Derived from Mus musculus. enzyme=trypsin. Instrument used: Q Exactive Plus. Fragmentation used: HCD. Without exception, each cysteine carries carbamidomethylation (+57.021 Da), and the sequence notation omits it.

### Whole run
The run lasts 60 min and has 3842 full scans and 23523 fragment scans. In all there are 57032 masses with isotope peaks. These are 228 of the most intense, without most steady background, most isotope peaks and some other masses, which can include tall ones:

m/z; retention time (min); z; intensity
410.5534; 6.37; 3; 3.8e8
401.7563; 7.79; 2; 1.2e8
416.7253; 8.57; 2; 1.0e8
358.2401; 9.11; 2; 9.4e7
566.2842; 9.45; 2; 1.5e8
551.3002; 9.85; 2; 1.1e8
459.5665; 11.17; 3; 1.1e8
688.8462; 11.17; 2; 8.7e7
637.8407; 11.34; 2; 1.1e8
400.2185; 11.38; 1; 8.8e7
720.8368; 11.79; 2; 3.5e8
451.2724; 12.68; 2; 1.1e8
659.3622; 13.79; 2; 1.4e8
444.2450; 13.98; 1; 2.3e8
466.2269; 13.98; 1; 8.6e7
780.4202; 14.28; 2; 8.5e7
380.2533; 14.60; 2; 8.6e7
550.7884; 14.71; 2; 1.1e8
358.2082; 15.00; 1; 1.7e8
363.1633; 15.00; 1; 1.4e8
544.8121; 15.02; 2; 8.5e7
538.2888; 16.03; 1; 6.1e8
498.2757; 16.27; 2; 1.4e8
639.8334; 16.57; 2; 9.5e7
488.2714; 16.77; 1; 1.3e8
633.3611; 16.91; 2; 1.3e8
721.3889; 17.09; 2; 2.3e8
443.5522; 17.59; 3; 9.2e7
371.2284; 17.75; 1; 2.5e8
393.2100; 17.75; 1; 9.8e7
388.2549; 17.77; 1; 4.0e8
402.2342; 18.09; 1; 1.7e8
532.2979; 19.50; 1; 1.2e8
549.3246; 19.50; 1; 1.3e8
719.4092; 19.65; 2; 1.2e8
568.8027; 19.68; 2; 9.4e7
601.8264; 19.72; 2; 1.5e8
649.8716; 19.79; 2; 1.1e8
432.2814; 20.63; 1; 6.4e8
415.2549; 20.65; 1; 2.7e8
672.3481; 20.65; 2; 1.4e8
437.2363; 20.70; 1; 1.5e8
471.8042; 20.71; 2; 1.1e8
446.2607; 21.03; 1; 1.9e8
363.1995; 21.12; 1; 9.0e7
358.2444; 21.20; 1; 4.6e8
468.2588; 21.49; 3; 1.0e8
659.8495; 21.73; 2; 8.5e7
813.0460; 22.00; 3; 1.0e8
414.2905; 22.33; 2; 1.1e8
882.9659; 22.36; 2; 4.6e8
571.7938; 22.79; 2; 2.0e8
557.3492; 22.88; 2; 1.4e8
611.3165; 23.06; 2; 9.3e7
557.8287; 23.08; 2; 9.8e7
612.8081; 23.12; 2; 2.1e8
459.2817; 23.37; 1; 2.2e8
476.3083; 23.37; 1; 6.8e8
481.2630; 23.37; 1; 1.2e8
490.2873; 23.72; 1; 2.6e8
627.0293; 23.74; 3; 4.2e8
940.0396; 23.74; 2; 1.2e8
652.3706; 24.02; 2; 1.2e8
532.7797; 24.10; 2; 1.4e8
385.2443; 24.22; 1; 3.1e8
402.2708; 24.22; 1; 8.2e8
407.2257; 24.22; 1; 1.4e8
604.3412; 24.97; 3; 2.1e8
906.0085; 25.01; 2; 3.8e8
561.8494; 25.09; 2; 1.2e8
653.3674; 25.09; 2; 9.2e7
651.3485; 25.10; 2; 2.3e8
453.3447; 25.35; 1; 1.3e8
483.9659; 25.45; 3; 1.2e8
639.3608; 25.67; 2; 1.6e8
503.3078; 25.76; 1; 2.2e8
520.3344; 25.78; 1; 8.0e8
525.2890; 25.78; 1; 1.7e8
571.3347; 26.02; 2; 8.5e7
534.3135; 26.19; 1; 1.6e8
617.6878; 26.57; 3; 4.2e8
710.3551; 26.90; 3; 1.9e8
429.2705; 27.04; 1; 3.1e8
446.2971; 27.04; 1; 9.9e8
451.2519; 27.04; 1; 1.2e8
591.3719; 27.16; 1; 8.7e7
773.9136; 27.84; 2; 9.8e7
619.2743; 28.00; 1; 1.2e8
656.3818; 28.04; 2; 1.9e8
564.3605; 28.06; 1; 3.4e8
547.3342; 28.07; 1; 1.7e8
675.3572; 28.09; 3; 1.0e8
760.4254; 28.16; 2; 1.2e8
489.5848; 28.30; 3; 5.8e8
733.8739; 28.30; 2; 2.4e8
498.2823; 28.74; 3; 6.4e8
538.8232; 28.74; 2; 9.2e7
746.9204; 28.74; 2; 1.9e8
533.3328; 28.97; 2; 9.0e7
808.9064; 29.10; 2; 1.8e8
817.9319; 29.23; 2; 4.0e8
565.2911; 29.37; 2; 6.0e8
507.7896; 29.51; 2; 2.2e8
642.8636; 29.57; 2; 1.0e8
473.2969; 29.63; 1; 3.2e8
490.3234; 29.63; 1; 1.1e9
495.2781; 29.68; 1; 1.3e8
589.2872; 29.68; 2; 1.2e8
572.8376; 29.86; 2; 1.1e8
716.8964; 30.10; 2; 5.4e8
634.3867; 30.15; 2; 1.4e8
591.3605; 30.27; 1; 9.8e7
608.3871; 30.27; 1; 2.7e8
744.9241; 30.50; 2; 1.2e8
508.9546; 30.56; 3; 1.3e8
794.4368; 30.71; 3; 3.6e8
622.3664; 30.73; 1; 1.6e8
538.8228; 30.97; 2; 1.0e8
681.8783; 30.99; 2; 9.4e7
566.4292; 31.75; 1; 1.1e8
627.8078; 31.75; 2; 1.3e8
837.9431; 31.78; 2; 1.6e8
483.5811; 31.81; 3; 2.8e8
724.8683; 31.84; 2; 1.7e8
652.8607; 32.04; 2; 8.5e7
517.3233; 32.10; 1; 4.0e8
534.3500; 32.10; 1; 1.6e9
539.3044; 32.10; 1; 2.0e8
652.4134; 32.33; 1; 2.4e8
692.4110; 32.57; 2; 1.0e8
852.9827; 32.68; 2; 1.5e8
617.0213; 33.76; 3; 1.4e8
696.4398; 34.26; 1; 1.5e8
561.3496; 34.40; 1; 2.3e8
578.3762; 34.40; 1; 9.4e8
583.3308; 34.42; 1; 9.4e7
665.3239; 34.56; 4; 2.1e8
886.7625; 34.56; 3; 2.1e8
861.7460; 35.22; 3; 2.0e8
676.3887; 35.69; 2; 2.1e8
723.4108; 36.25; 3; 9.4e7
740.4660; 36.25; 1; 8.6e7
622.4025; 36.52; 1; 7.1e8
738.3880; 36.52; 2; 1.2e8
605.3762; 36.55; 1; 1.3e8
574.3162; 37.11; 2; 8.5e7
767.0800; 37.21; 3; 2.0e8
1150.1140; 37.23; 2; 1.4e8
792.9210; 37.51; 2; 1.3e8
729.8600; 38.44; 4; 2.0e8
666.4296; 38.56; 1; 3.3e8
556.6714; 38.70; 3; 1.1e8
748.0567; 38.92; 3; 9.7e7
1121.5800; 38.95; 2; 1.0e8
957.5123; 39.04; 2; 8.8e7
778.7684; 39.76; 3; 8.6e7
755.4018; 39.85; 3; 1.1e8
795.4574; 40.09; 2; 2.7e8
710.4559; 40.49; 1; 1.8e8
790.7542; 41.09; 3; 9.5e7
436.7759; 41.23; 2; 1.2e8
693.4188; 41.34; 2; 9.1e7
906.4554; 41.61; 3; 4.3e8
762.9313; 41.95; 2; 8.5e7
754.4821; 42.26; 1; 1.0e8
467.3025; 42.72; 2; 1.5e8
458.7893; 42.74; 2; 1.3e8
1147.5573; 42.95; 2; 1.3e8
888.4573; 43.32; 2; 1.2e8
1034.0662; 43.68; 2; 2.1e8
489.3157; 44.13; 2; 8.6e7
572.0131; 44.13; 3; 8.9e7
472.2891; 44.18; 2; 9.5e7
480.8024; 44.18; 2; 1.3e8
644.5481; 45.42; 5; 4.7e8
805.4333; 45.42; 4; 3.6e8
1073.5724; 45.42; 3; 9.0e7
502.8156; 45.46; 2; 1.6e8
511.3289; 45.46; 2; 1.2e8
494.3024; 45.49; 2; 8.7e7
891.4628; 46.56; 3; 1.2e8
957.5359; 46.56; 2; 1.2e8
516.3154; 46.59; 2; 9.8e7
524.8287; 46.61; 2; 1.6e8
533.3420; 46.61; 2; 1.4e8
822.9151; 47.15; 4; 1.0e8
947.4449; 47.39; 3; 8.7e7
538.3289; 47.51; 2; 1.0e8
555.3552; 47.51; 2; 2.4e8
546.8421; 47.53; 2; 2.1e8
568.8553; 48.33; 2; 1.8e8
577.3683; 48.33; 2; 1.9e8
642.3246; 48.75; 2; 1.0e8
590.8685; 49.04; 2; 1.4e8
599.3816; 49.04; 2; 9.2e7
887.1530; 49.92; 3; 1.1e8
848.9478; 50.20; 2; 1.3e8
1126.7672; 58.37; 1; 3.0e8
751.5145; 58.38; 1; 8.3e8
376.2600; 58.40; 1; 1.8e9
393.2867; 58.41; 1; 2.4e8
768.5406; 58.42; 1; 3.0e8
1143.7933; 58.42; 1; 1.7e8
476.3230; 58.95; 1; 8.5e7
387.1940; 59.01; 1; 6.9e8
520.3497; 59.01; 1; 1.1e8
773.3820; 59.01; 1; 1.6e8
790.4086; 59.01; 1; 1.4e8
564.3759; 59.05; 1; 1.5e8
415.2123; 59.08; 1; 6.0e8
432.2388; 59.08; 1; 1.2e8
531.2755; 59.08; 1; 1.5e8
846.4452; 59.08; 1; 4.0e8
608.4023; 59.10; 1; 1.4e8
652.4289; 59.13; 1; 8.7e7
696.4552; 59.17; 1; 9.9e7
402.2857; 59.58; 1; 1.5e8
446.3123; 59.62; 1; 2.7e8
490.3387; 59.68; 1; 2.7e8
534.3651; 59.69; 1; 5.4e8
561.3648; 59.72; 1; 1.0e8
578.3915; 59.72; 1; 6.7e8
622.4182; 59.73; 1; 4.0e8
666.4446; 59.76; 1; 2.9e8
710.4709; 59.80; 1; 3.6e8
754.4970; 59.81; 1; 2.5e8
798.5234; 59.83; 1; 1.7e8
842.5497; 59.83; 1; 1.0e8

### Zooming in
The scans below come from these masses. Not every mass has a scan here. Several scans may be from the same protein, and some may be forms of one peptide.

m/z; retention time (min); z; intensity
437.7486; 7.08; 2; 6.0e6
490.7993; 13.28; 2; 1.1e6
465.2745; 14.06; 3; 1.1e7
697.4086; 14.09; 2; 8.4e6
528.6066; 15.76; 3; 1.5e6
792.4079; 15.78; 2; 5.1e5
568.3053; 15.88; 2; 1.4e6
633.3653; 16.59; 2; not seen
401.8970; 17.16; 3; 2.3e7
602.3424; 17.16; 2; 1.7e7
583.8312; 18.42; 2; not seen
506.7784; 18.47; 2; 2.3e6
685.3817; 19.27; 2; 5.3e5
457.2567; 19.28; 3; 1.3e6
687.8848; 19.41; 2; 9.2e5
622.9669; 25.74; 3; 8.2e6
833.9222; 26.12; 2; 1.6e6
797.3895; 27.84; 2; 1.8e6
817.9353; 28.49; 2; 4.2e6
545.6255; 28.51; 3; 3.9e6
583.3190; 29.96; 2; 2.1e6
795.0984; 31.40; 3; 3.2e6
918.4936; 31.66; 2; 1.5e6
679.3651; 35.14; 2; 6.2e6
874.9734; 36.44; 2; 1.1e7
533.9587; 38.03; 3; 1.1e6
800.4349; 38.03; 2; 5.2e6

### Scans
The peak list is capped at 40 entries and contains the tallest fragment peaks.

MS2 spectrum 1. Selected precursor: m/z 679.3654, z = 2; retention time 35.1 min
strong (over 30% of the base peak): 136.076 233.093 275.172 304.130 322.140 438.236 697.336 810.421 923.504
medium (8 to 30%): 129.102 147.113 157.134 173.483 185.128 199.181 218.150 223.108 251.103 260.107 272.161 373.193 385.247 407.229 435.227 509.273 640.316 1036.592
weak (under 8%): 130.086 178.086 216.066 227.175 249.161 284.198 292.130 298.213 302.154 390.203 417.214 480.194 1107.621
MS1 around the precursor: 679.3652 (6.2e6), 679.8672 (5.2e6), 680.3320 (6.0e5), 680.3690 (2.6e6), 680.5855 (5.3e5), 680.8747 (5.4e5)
Fragment ions: [(304.13, "b3-H2O"), (233.09, "b2-H2O"), (136.08, "imm Y"), (810.42, "y8"), (697.34, "y7"), (438.24, "y4"), (923.50, "y9"), (322.14, "b3"), (275.17, "y3"), (272.16, "internal-SAL"), (509.27, "y5"), (223.11, "a2"), (251.10, "b2"), (407.23, "a4"), (435.23, "b4"), (199.18, "internal-LI-CO"), (260.11, "internal-GMA"), (640.32, "y6"), (373.19, "internal-IGMA"), (185.13, "internal-AL"), (385.25, "internal-SALI"), (157.13, "internal-AL-CO"), (1036.59, "y10"), (147.11, "y1"), (218.15, "y2"), (129.10, "y1-H2O"), (417.21, "b4-H2O"), (227.18, "internal-LI"), (302.15, "internal-IGM"), (298.21, "internal-ALI"), (284.20, "internal-IIG"), (130.09, "y1-NH3"), (292.13, "internal-AYG"), (1107.62, "y11")]
Peptide: YSALIIGMAYGAK
Probability correct: 99%

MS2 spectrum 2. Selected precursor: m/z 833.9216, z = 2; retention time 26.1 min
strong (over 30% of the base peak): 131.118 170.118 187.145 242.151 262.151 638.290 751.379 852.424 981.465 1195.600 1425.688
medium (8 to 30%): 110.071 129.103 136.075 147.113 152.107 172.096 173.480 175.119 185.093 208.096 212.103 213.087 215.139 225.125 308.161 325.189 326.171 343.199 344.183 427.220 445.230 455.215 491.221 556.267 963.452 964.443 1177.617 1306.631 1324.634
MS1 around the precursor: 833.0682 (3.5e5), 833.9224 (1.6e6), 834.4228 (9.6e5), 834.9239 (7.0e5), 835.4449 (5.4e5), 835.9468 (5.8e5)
Fragment ions: [(262.15, "y2"), (981.47, "y8"), (1425.69, "y11"), (852.42, "y7"), (1195.60, "y9"), (242.15, "b2"), (638.29, "y5"), (751.38, "y6"), (187.15, "internal-TL-CO"), (1324.63, "y10"), (225.13, "b2-NH3"), (326.17, "b3-NH3"), (491.22, "y4"), (175.12, "y1"), (344.18, "internal-EK[hydroxyisobutyryl]"), (427.22, "internal-TEK[hydroxyisobutyryl]-H2O"), (325.19, "b3-H2O"), (963.45, "y8-H2O"), (445.23, "internal-TEK[hydroxyisobutyryl]"), (343.20, "b3"), (964.44, "y8-NH3"), (215.14, "internal-TL"), (1306.63, "y10-H2O"), (455.22, "b4-NH3")]
Peptide: LQTEK[hydroxyisobutyryl]ETLFNDSR
Probability correct: 90%

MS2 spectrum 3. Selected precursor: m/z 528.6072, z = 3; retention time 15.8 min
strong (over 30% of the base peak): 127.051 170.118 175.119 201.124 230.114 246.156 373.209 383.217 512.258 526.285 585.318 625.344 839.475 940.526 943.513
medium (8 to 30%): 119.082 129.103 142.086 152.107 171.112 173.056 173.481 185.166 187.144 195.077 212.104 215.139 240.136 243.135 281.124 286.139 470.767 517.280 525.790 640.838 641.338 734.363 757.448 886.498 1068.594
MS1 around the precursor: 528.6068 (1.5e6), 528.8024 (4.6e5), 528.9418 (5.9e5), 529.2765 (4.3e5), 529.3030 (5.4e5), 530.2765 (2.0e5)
Fragment ions: [(940.53, "y7"), (625.34, "y5"), (512.26, "y4"), (839.48, "y6"), (383.22, "y3"), (526.29, "y8-NH3²⁺"), (175.12, "y1"), (230.11, "internal-TQ"), (246.16, "y2"), (585.32, "y9²⁺"), (525.79, "y8-H2O²⁺"), (212.10, "internal-TQ-H2O"), (215.14, "internal-LE-CO"), (243.14, "internal-LE"), (470.77, "y7²⁺"), (641.34, "y10-H2O²⁺+i"), (286.14, "b3"), (173.06, "b2"), (640.84, "y10-H2O²⁺")]
Peptide: GDLETQTK[hydroxyisobutyryl]LEHAR
Probability correct: 90%

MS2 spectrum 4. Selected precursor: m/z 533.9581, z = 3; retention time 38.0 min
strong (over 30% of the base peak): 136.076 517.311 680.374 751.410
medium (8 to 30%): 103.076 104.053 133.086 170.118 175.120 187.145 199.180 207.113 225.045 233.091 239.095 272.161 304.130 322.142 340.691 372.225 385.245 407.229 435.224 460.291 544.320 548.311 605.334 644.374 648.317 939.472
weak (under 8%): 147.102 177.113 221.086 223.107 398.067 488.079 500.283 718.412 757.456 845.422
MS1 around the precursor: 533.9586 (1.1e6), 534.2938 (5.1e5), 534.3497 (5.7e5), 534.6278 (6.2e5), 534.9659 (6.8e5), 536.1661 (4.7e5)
Compared with scan 1, this peptide measures about 242.14 Da heavier. Shared peaks include scan 1's b3 and b4. Moved by the same mass: scan 1's y2 to 460.29 (y3 here), y3 to 517.31 (y4 here), y4 to 680.37 (y5 here), y5 to 751.41 (y6 here), y7 to 939.47 (y8 here).
Fragment ions: [(517.31, "y4"), (136.08, "imm Y"), (680.37, "y5"), (751.41, "y6"), (104.05, "imm M"), (939.47, "y8"), (175.12, "y1"), (304.13, "b3-H2O"), (435.22, "b4"), (460.29, "y3"), (322.14, "b3"), (272.16, "internal-SAL"), (372.23, "y2-NH3"), (548.31, "b5"), (233.09, "b2-H2O"), (340.69, "y5²⁺"), (385.25, "internal-SALI"), (407.23, "a4"), (223.11, "a2"), (500.28, "y4-NH3"), (718.41, "b7")]
Peptide: YSALIIGMAYGAK[hydroxyisobutyryl]R
Probability correct: 90%

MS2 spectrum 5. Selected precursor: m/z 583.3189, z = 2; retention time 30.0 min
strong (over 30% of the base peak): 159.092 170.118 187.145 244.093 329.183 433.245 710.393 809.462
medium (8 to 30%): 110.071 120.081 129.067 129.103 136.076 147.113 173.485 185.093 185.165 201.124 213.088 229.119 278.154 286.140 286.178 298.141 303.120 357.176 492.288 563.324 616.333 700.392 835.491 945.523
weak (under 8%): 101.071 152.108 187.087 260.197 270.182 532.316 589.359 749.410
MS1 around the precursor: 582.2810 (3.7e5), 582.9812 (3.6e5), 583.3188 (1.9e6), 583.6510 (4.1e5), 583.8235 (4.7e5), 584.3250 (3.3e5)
Fragment ions: [(244.09, "b3"), (710.39, "y5"), (433.25, "internal-FAK[hydroxyisobutyryl]"), (809.46, "y6"), (329.18, "a4"), (563.32, "y4"), (492.29, "y3"), (201.12, "internal-DL-CO"), (278.15, "y2"), (357.18, "b4"), (129.07, "b2"), (147.11, "y1"), (129.10, "y1-H2O"), (120.08, "imm F"), (286.14, "internal-GDL"), (229.12, "internal-DL"), (286.18, "internal-AK[hydroxyisobutyryl]"), (532.32, "internal-VFAK[hydroxyisobutyryl]"), (101.07, "a2")]
Peptide: AGDLVFAK[hydroxyisobutyryl]MK
Probability correct: 90%

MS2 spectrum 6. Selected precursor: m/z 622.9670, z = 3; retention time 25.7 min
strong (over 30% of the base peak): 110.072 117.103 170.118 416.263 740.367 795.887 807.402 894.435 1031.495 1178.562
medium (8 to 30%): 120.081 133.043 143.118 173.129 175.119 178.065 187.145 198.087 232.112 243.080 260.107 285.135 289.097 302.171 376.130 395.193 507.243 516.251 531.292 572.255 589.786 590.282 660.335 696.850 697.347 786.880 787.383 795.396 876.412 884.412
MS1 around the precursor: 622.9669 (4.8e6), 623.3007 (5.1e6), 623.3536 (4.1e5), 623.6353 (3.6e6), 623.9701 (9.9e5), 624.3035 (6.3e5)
Fragment ions: [(894.44, "y7"), (1031.50, "y8"), (795.89, "y12-NH3²⁺"), (416.26, "y3"), (1178.56, "y9"), (807.40, "y6"), (740.37, "y11²⁺"), (110.07, "imm H"), (260.11, "b2"), (175.12, "y1"), (516.25, "y8²⁺"), (133.04, "imm C(cam)"), (289.10, "internal-CQ"), (795.40, "y12-H2O²⁺"), (660.34, "y5"), (232.11, "a2"), (531.29, "y4"), (884.41, "y13²⁺"), (302.17, "internal-SK[hydroxyisobutyryl]"), (697.35, "y10²⁺+i"), (590.28, "y9²⁺+i"), (285.14, "internal-FH"), (696.85, "y10²⁺"), (507.24, "y8-H2O²⁺"), (589.79, "y9²⁺"), (376.13, "internal-CQS"), (120.08, "imm F")]
Peptide: VCQSK[hydroxyisobutyryl]FHSFEDQLR
Probability correct: 90%

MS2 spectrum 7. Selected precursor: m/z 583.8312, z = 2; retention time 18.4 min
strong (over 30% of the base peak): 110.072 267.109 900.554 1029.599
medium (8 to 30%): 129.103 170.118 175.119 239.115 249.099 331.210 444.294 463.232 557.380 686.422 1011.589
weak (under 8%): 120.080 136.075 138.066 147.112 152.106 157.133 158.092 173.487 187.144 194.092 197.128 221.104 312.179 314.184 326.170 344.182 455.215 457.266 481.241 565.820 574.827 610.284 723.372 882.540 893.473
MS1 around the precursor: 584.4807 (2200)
Fragment ions: [(110.07, "imm H"), (1029.60, "y8"), (900.55, "y7"), (267.11, "b2"), (239.12, "a2"), (175.12, "y1"), (686.42, "y6"), (557.38, "y5"), (463.23, "b3-H2O"), (249.10, "b2-H2O"), (331.21, "y3"), (1011.59, "y8-H2O"), (444.29, "y4"), (574.83, "p-H2O²⁺"), (610.28, "b4"), (723.37, "b5"), (344.18, "internal-EK[hydroxyisobutyryl]"), (893.47, "b7"), (314.18, "y3-NH3"), (158.09, "y1-NH3"), (457.27, "internal-K[hydroxyisobutyryl]EL"), (326.17, "internal-EK[hydroxyisobutyryl]-H2O"), (882.54, "y7-H2O"), (481.24, "b3")]
Peptide: HEK[hydroxyisobutyryl]ELLGVR
Probability correct: 90%

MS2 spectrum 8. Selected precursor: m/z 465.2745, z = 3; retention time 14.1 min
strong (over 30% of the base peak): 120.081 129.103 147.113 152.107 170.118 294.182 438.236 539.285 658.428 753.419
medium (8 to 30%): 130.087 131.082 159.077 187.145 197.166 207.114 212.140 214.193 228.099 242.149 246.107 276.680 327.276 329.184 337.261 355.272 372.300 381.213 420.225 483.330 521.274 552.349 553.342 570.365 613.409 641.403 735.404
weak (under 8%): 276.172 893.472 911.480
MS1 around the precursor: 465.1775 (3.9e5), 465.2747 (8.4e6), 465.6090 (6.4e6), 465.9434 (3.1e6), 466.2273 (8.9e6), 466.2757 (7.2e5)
Fragment ions: [(539.29, "y5"), (129.10, "y1-H2O"), (438.24, "y4"), (147.11, "y1"), (753.42, "y6"), (294.18, "y2"), (120.08, "imm F"), (130.09, "y1-NH3"), (381.21, "y3"), (641.40, "b6"), (355.27, "b3"), (735.40, "y6-H2O"), (570.37, "b5"), (242.15, "internal-IQ"), (246.11, "internal-TGS"), (276.68, "b5-H2O²⁺"), (552.35, "b5-H2O"), (159.08, "internal-SA"), (521.27, "y5-H2O"), (327.28, "a3"), (329.18, "internal-IQS"), (420.23, "y4-H2O"), (228.10, "internal-TGS-H2O"), (553.34, "b5-NH3"), (214.19, "a2"), (337.26, "b3-H2O"), (483.33, "b4"), (613.41, "a6"), (131.08, "internal-SA-CO"), (911.48, "y8"), (893.47, "y8-H2O"), (276.17, "y2-H2O")]
Peptide: KIIQSAK[hydroxyisobutyryl]TGSFK
Probability correct: 90%

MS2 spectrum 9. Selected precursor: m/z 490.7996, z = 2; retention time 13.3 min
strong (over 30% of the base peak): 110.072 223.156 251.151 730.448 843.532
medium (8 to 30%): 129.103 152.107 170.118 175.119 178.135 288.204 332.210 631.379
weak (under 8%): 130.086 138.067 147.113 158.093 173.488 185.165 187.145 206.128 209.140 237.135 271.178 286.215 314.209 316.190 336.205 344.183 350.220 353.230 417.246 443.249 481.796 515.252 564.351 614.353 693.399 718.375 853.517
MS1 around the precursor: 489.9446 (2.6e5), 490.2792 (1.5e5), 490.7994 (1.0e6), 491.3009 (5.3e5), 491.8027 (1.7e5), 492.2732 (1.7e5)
Fragment ions: [(110.07, "imm H"), (730.45, "y5"), (843.53, "y6"), (223.16, "a2"), (251.15, "b2"), (631.38, "y4"), (288.20, "y2"), (175.12, "y1"), (332.21, "b3-H2O"), (350.22, "b3"), (614.35, "y4-NH3"), (158.09, "y1-NH3"), (417.25, "y3"), (344.18, "internal-K[hydroxyisobutyryl]E"), (314.21, "internal-VK[hydroxyisobutyryl]"), (693.40, "b5"), (286.22, "internal-VK[hydroxyisobutyryl]-CO"), (443.25, "internal-VK[hydroxyisobutyryl]E"), (564.35, "b4"), (481.80, "p-H2O²⁺"), (316.19, "y4²⁺"), (271.18, "y2-NH3")]
Peptide: HLVK[hydroxyisobutyryl]ELR
Probability correct: 90%

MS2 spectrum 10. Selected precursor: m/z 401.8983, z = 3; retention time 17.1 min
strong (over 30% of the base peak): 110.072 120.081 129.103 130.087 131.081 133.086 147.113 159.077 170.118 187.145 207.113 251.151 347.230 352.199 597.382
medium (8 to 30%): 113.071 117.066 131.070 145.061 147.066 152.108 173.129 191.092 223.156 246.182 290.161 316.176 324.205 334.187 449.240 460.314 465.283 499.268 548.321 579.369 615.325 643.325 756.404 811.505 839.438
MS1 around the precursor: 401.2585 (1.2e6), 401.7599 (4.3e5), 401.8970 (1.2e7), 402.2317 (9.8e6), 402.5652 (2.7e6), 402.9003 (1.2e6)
Fragment ions: [(147.11, "y1"), (120.08, "imm F"), (130.09, "y1-NH3"), (129.10, "y1-H2O"), (110.07, "imm H"), (352.20, "internal-K[hydroxyisobutyryl]H"), (131.08, "a2"), (251.15, "internal-HL"), (347.23, "y3"), (159.08, "b2"), (246.18, "y2"), (460.31, "y4"), (223.16, "internal-HL-CO"), (499.27, "internal-FK[hydroxyisobutyryl]H"), (811.51, "y6"), (465.28, "internal-K[hydroxyisobutyryl]HL"), (117.07, "internal-GS-CO"), (145.06, "internal-GS"), (839.44, "b7-H2O"), (449.24, "internal-SFK[hydroxyisobutyryl]"), (324.21, "internal-K[hydroxyisobutyryl]H-CO")]
Peptide: TGSFK[hydroxyisobutyryl]HLTVK
Probability correct: 90%

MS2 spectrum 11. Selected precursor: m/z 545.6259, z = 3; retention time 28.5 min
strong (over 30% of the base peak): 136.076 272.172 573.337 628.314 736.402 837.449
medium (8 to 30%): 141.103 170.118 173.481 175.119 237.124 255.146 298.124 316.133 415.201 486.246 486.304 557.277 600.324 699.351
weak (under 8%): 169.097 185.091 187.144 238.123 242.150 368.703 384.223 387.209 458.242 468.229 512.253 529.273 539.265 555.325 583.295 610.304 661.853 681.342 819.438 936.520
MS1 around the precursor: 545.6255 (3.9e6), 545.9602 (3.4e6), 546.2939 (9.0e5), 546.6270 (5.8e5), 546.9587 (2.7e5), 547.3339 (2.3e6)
Fragment ions: [(573.34, "y4"), (837.45, "y6"), (736.40, "y5"), (136.08, "imm Y"), (272.17, "y2"), (628.31, "b7"), (255.15, "y2-NH3"), (557.28, "b6"), (699.35, "b8"), (486.30, "y3"), (415.20, "internal-PSMV"), (316.13, "internal-PSM"), (175.12, "y1"), (141.10, "a2"), (298.12, "internal-PSM-H2O"), (169.10, "b2"), (936.52, "y7"), (610.30, "b7-H2O"), (819.44, "y6-H2O"), (539.27, "b6-H2O"), (555.33, "y4-H2O"), (185.09, "internal-PS"), (468.23, "b5-H2O"), (681.34, "b8-H2O"), (242.15, "internal-VAA"), (368.70, "y5²⁺")]
Peptide: APSMVAAAVTYSK[hydroxyisobutyryl]PR
Probability correct: 90%

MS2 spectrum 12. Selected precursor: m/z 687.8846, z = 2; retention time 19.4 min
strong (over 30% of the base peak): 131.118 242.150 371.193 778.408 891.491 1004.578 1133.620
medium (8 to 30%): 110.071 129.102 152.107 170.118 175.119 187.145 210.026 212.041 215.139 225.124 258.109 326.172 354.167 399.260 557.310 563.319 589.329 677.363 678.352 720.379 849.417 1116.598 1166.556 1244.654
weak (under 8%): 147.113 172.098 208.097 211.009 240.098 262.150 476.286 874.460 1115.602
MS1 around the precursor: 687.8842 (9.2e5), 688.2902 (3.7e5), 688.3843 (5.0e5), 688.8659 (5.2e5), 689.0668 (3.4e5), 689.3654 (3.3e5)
Fragment ions: [(891.49, "y7"), (1133.62, "y9"), (242.15, "b2"), (778.41, "y6"), (1004.58, "y8"), (371.19, "b3"), (677.36, "y5"), (175.12, "y1"), (225.12, "b2-NH3"), (563.32, "y4"), (258.11, "internal-QE"), (354.17, "b3-NH3"), (1244.65, "y10-NH3"), (1116.60, "y9-NH3"), (557.31, "b9²⁺"), (187.15, "internal-LT-CO"), (215.14, "internal-LT"), (240.10, "internal-QE-H2O"), (874.46, "y7-NH3"), (262.15, "y2"), (1115.60, "y9-H2O"), (476.29, "y3")]
Peptide: LQEILTNSK[hydroxyisobutyryl]SR
Probability correct: 90%

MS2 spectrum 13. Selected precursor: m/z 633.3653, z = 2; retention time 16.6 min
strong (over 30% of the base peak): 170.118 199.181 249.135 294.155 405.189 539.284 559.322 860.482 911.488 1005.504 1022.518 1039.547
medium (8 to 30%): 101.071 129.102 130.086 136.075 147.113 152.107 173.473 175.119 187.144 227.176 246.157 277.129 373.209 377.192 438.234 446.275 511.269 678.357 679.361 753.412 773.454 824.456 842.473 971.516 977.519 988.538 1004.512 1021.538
Relative to scan 8, the neutral mass is about 128.09 Da lighter. The peaks in common include that scan's y1, y4, y5, y6 and y8.
Fragment ions: [(199.18, "a2"), (911.49, "y8"), (539.28, "y5"), (1022.52, "y9-NH3"), (1039.55, "y9"), (147.11, "y1"), (438.23, "y4"), (824.46, "y7"), (511.27, "y9-H2O²⁺"), (101.07, "imm Q"), (129.10, "y1-H2O"), (753.41, "y6"), (227.18, "b2"), (130.09, "y1-NH3"), (1021.54, "y9-H2O"), (373.21, "internal-SAK[hydroxyisobutyryl]")]
Peptide: IIQSAK[hydroxyisobutyryl]TGSFK
Probability correct: 90%

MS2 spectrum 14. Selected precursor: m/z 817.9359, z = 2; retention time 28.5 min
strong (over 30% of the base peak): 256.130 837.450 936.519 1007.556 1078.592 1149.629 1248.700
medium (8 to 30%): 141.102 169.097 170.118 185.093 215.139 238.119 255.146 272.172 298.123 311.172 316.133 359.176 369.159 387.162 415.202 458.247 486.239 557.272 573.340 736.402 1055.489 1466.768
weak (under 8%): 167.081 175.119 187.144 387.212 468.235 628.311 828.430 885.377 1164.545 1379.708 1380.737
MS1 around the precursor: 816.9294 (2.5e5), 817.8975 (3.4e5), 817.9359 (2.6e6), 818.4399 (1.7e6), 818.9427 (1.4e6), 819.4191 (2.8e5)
The same neutral mass as scan 11, at another charge and at about the same time. The peaks in common include scan 11's b6, b7, y1, y2, y4, y5, y6 and y7.
Fragment ions: [(1149.63, "y10"), (1078.59, "y9"), (1007.56, "y8"), (936.52, "y7"), (837.45, "y6"), (1248.70, "y11"), (256.13, "b3"), (316.13, "internal-PSM"), (458.25, "a5"), (1466.77, "y13"), (238.12, "b3-H2O"), (169.10, "b2"), (486.24, "b5"), (141.10, "a2"), (185.09, "internal-PS"), (298.12, "internal-PSM-H2O"), (736.40, "y5"), (255.15, "y2-NH3"), (415.20, "internal-PSMV"), (272.17, "y2"), (557.27, "b6"), (369.16, "b4-H2O"), (573.34, "y4"), (628.31, "b7"), (468.24, "b5-H2O"), (175.12, "y1"), (167.08, "internal-PS-H2O")]
Peptide: APSMVAAAVTYSK[hydroxyisobutyryl]PR
Probability correct: 90%

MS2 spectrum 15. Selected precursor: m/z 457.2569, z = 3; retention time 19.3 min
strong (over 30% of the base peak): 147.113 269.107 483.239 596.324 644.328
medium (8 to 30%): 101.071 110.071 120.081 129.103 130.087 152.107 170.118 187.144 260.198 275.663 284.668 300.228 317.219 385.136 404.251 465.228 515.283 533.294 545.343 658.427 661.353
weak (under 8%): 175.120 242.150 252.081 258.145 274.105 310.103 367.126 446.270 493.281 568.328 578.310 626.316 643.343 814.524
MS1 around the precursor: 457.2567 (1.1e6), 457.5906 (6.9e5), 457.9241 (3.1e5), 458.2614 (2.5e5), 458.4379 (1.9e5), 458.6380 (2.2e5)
Fragment ions: [(483.24, "b3"), (269.11, "b2"), (644.33, "y6-NH3"), (147.11, "y1"), (596.32, "b4"), (465.23, "b3-H2O"), (404.25, "y4"), (129.10, "y1-H2O"), (533.29, "y5"), (130.09, "y1-NH3"), (661.35, "y6"), (317.22, "y3"), (260.20, "y2"), (515.28, "y5-H2O"), (110.07, "imm H"), (101.07, "imm Q"), (568.33, "a4"), (274.11, "internal-ESG"), (578.31, "b4-H2O"), (258.15, "y5-H2O²⁺"), (643.34, "y6-H2O"), (242.15, "internal-LQ")]
Peptide: MHK[hydroxyisobutyryl]ILQESGLK
Probability correct: 90%

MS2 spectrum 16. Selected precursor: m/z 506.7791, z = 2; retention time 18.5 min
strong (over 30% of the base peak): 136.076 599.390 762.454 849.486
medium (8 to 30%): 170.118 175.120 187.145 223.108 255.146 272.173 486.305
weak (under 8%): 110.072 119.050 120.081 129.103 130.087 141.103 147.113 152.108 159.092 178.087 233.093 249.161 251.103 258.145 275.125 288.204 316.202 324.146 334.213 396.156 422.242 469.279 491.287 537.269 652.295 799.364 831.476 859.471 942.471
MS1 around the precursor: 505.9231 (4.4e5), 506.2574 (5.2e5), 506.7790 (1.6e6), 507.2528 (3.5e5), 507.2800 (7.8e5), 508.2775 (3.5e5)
Fragment ions: [(136.08, "imm Y"), (849.49, "y6"), (762.45, "y5"), (599.39, "y4"), (223.11, "a2"), (486.31, "y3"), (272.17, "y2"), (255.15, "y2-NH3"), (175.12, "y1"), (251.10, "b2"), (831.48, "y6-H2O"), (396.16, "b3-H2O"), (233.09, "b2-H2O"), (491.29, "internal-YLK[hydroxyisobutyryl]"), (469.28, "y3-NH3")]
Peptide: YSYLK[hydroxyisobutyryl]PR
Probability correct: 90%

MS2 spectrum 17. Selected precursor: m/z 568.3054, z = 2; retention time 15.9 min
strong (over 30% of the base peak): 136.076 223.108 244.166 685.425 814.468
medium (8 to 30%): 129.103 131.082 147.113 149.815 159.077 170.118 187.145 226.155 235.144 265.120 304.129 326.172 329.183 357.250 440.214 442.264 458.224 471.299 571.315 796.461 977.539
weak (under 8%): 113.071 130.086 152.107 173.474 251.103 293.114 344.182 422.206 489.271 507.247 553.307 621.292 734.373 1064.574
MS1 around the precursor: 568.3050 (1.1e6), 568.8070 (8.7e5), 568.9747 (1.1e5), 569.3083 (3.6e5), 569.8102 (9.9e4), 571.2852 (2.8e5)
Fragment ions: [(136.08, "imm Y"), (244.17, "y2"), (814.47, "y6"), (223.11, "internal-SY-CO"), (685.43, "y5"), (131.08, "a2"), (458.22, "internal-EK[hydroxyisobutyryl]N"), (796.46, "y6-H2O"), (440.21, "internal-EK[hydroxyisobutyryl]N-H2O"), (159.08, "b2"), (329.18, "internal-K[hydroxyisobutyryl]N"), (147.11, "y1"), (977.54, "y7"), (129.10, "y1-H2O"), (226.16, "y2-H2O"), (442.26, "internal-K[hydroxyisobutyryl]NL"), (357.25, "y3"), (471.30, "y4"), (265.12, "internal-YE-CO"), (304.13, "b3-H2O"), (326.17, "internal-EK[hydroxyisobutyryl]-H2O"), (293.11, "internal-YE"), (251.10, "internal-SY"), (507.25, "internal-YEK[hydroxyisobutyryl]"), (489.27, "y7²⁺"), (344.18, "internal-EK[hydroxyisobutyryl]"), (621.29, "internal-YEK[hydroxyisobutyryl]N"), (130.09, "y1-NH3"), (1064.57, "y8")]
Peptide: ASYEK[hydroxyisobutyryl]NLPK
Probability correct: 90%

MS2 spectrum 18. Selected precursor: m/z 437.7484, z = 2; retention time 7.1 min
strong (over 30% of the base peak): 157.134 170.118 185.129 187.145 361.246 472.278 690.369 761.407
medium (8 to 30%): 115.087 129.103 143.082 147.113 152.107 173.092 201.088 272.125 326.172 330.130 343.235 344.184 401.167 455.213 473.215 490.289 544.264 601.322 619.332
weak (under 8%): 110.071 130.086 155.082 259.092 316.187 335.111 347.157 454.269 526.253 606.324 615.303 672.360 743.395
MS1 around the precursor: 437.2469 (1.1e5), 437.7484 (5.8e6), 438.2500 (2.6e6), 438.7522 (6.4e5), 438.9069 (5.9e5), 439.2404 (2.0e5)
Fragment ions: [(361.25, "y2"), (157.13, "a2"), (761.41, "y6"), (690.37, "y5"), (185.13, "b2"), (472.28, "y3-H2O"), (490.29, "y3"), (619.33, "y4"), (343.24, "y2-H2O"), (201.09, "internal-AE"), (326.17, "internal-EK[hydroxyisobutyryl]-H2O"), (147.11, "y1"), (601.32, "y4-H2O"), (129.10, "y1-H2O"), (344.18, "internal-EK[hydroxyisobutyryl]"), (143.08, "internal-AA"), (401.17, "internal-AAEE"), (272.13, "internal-AAE"), (173.09, "internal-AE-CO"), (544.26, "internal-AEEK[hydroxyisobutyryl]"), (115.09, "internal-AA-CO"), (330.13, "internal-AEE"), (130.09, "y1-NH3"), (259.09, "internal-EE"), (743.40, "y6-H2O"), (672.36, "y5-H2O"), (316.19, "internal-EK[hydroxyisobutyryl]-CO")]
Peptide: IAAEEK[hydroxyisobutyryl]K
Probability correct: 90%

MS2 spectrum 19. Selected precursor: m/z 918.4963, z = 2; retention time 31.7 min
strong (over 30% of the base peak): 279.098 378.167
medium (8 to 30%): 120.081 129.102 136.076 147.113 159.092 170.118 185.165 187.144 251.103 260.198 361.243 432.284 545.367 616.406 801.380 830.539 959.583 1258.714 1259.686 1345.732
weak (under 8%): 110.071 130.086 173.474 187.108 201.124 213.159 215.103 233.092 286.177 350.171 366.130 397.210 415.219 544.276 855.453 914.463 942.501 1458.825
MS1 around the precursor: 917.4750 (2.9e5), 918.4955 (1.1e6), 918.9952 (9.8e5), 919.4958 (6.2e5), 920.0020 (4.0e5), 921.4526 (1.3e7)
Fragment ions: [(279.10, "b2"), (378.17, "b3"), (136.08, "imm Y"), (432.28, "y4"), (1345.73, "y12"), (251.10, "a2"), (616.41, "y6"), (545.37, "y5"), (1258.71, "y11"), (361.24, "y3"), (147.11, "y1"), (830.54, "y7"), (260.20, "y2"), (129.10, "y1-H2O"), (185.17, "internal-VL-CO"), (959.58, "y8"), (350.17, "a3"), (415.22, "internal-EK[hydroxyisobutyryl]A"), (397.21, "internal-EK[hydroxyisobutyryl]A-H2O"), (215.10, "internal-DV"), (1458.83, "y13"), (286.18, "internal-K[hydroxyisobutyryl]A"), (187.11, "internal-DV-CO"), (201.12, "internal-LS"), (213.16, "internal-VL"), (130.09, "y1-NH3")]
Peptide: YDVLSGNQEK[hydroxyisobutyryl]AIATLK
Probability correct: 90%

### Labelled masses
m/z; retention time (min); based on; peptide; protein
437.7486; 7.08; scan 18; IAAEEK[hydroxyisobutyryl]K; Atp5me
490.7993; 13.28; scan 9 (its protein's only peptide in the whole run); HLVK[hydroxyisobutyryl]ELR; Slc30a1 (rests on one peptide)
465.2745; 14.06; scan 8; KIIQSAK[hydroxyisobutyryl]TGSFK; Atp5mg
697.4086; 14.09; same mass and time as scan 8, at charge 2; KIIQSAK[hydroxyisobutyryl]TGSFK; Atp5mg
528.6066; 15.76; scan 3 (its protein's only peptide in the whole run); GDLETQTK[hydroxyisobutyryl]LEHAR; Clip1 (rests on one peptide)
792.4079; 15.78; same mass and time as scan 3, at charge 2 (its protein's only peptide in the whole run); GDLETQTK[hydroxyisobutyryl]LEHAR; Clip1 (rests on one peptide)
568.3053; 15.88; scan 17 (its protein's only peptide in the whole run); ASYEK[hydroxyisobutyryl]NLPK; Acap2 (rests on one peptide)
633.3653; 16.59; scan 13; IIQSAK[hydroxyisobutyryl]TGSFK; Atp5mg
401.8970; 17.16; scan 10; TGSFK[hydroxyisobutyryl]HLTVK; Atp5mg
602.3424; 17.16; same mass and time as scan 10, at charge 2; TGSFK[hydroxyisobutyryl]HLTVK; Atp5mg
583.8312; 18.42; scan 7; HEK[hydroxyisobutyryl]ELLGVR; Gripap1
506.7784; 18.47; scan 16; YSYLK[hydroxyisobutyryl]PR; Atp5me
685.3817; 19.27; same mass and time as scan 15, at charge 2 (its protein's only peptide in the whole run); MHK[hydroxyisobutyryl]ILQESGLK; Blvrb (rests on one peptide)
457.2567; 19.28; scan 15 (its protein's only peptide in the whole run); MHK[hydroxyisobutyryl]ILQESGLK; Blvrb (rests on one peptide)
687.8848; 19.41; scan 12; LQEILTNSK[hydroxyisobutyryl]SR; Gripap1
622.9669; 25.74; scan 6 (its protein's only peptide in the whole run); VCQSK[hydroxyisobutyryl]FHSFEDQLR; Ociad2 (rests on one peptide)
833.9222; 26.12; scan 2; LQTEK[hydroxyisobutyryl]ETLFNDSR; Gripap1
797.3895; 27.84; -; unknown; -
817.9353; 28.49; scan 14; APSMVAAAVTYSK[hydroxyisobutyryl]PR; Atp5mg
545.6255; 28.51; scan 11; APSMVAAAVTYSK[hydroxyisobutyryl]PR; Atp5mg
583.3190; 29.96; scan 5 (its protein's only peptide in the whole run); AGDLVFAK[hydroxyisobutyryl]MK; Hdgfl3 (rests on one peptide)
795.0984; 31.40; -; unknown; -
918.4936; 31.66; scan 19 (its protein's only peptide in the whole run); YDVLSGNQEK[hydroxyisobutyryl]AIATLK; Svop (rests on one peptide)
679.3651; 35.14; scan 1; YSALIIGMAYGAK; Atp5me
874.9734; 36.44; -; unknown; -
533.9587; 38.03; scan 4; YSALIIGMAYGAK[hydroxyisobutyryl]R; Atp5me
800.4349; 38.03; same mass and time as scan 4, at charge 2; YSALIIGMAYGAK[hydroxyisobutyryl]R; Atp5me

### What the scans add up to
- Scans 1, 4, 16 and 18: 4 peptides of ATP synthase F(0) complex subunit e, mitochondrial (Atp5me, Q06185). These scans cover residues 16-36 and 43-49 of its 71 residues.
- Scans 2, 7 and 12: 3 peptides of GRIP1-associated protein 1 (Gripap1, Q8VD04). These scans cover residues 241-253, 423-431 and 597-607 of its 806 residues.
- Scans 8, 10, 11, 13 and 14: 4 peptides of ATP synthase F(0) complex subunit g, mitochondrial (Atp5mg, Q9CPQ8). These scans cover residues 12-26 and 55-71 of its 103 residues.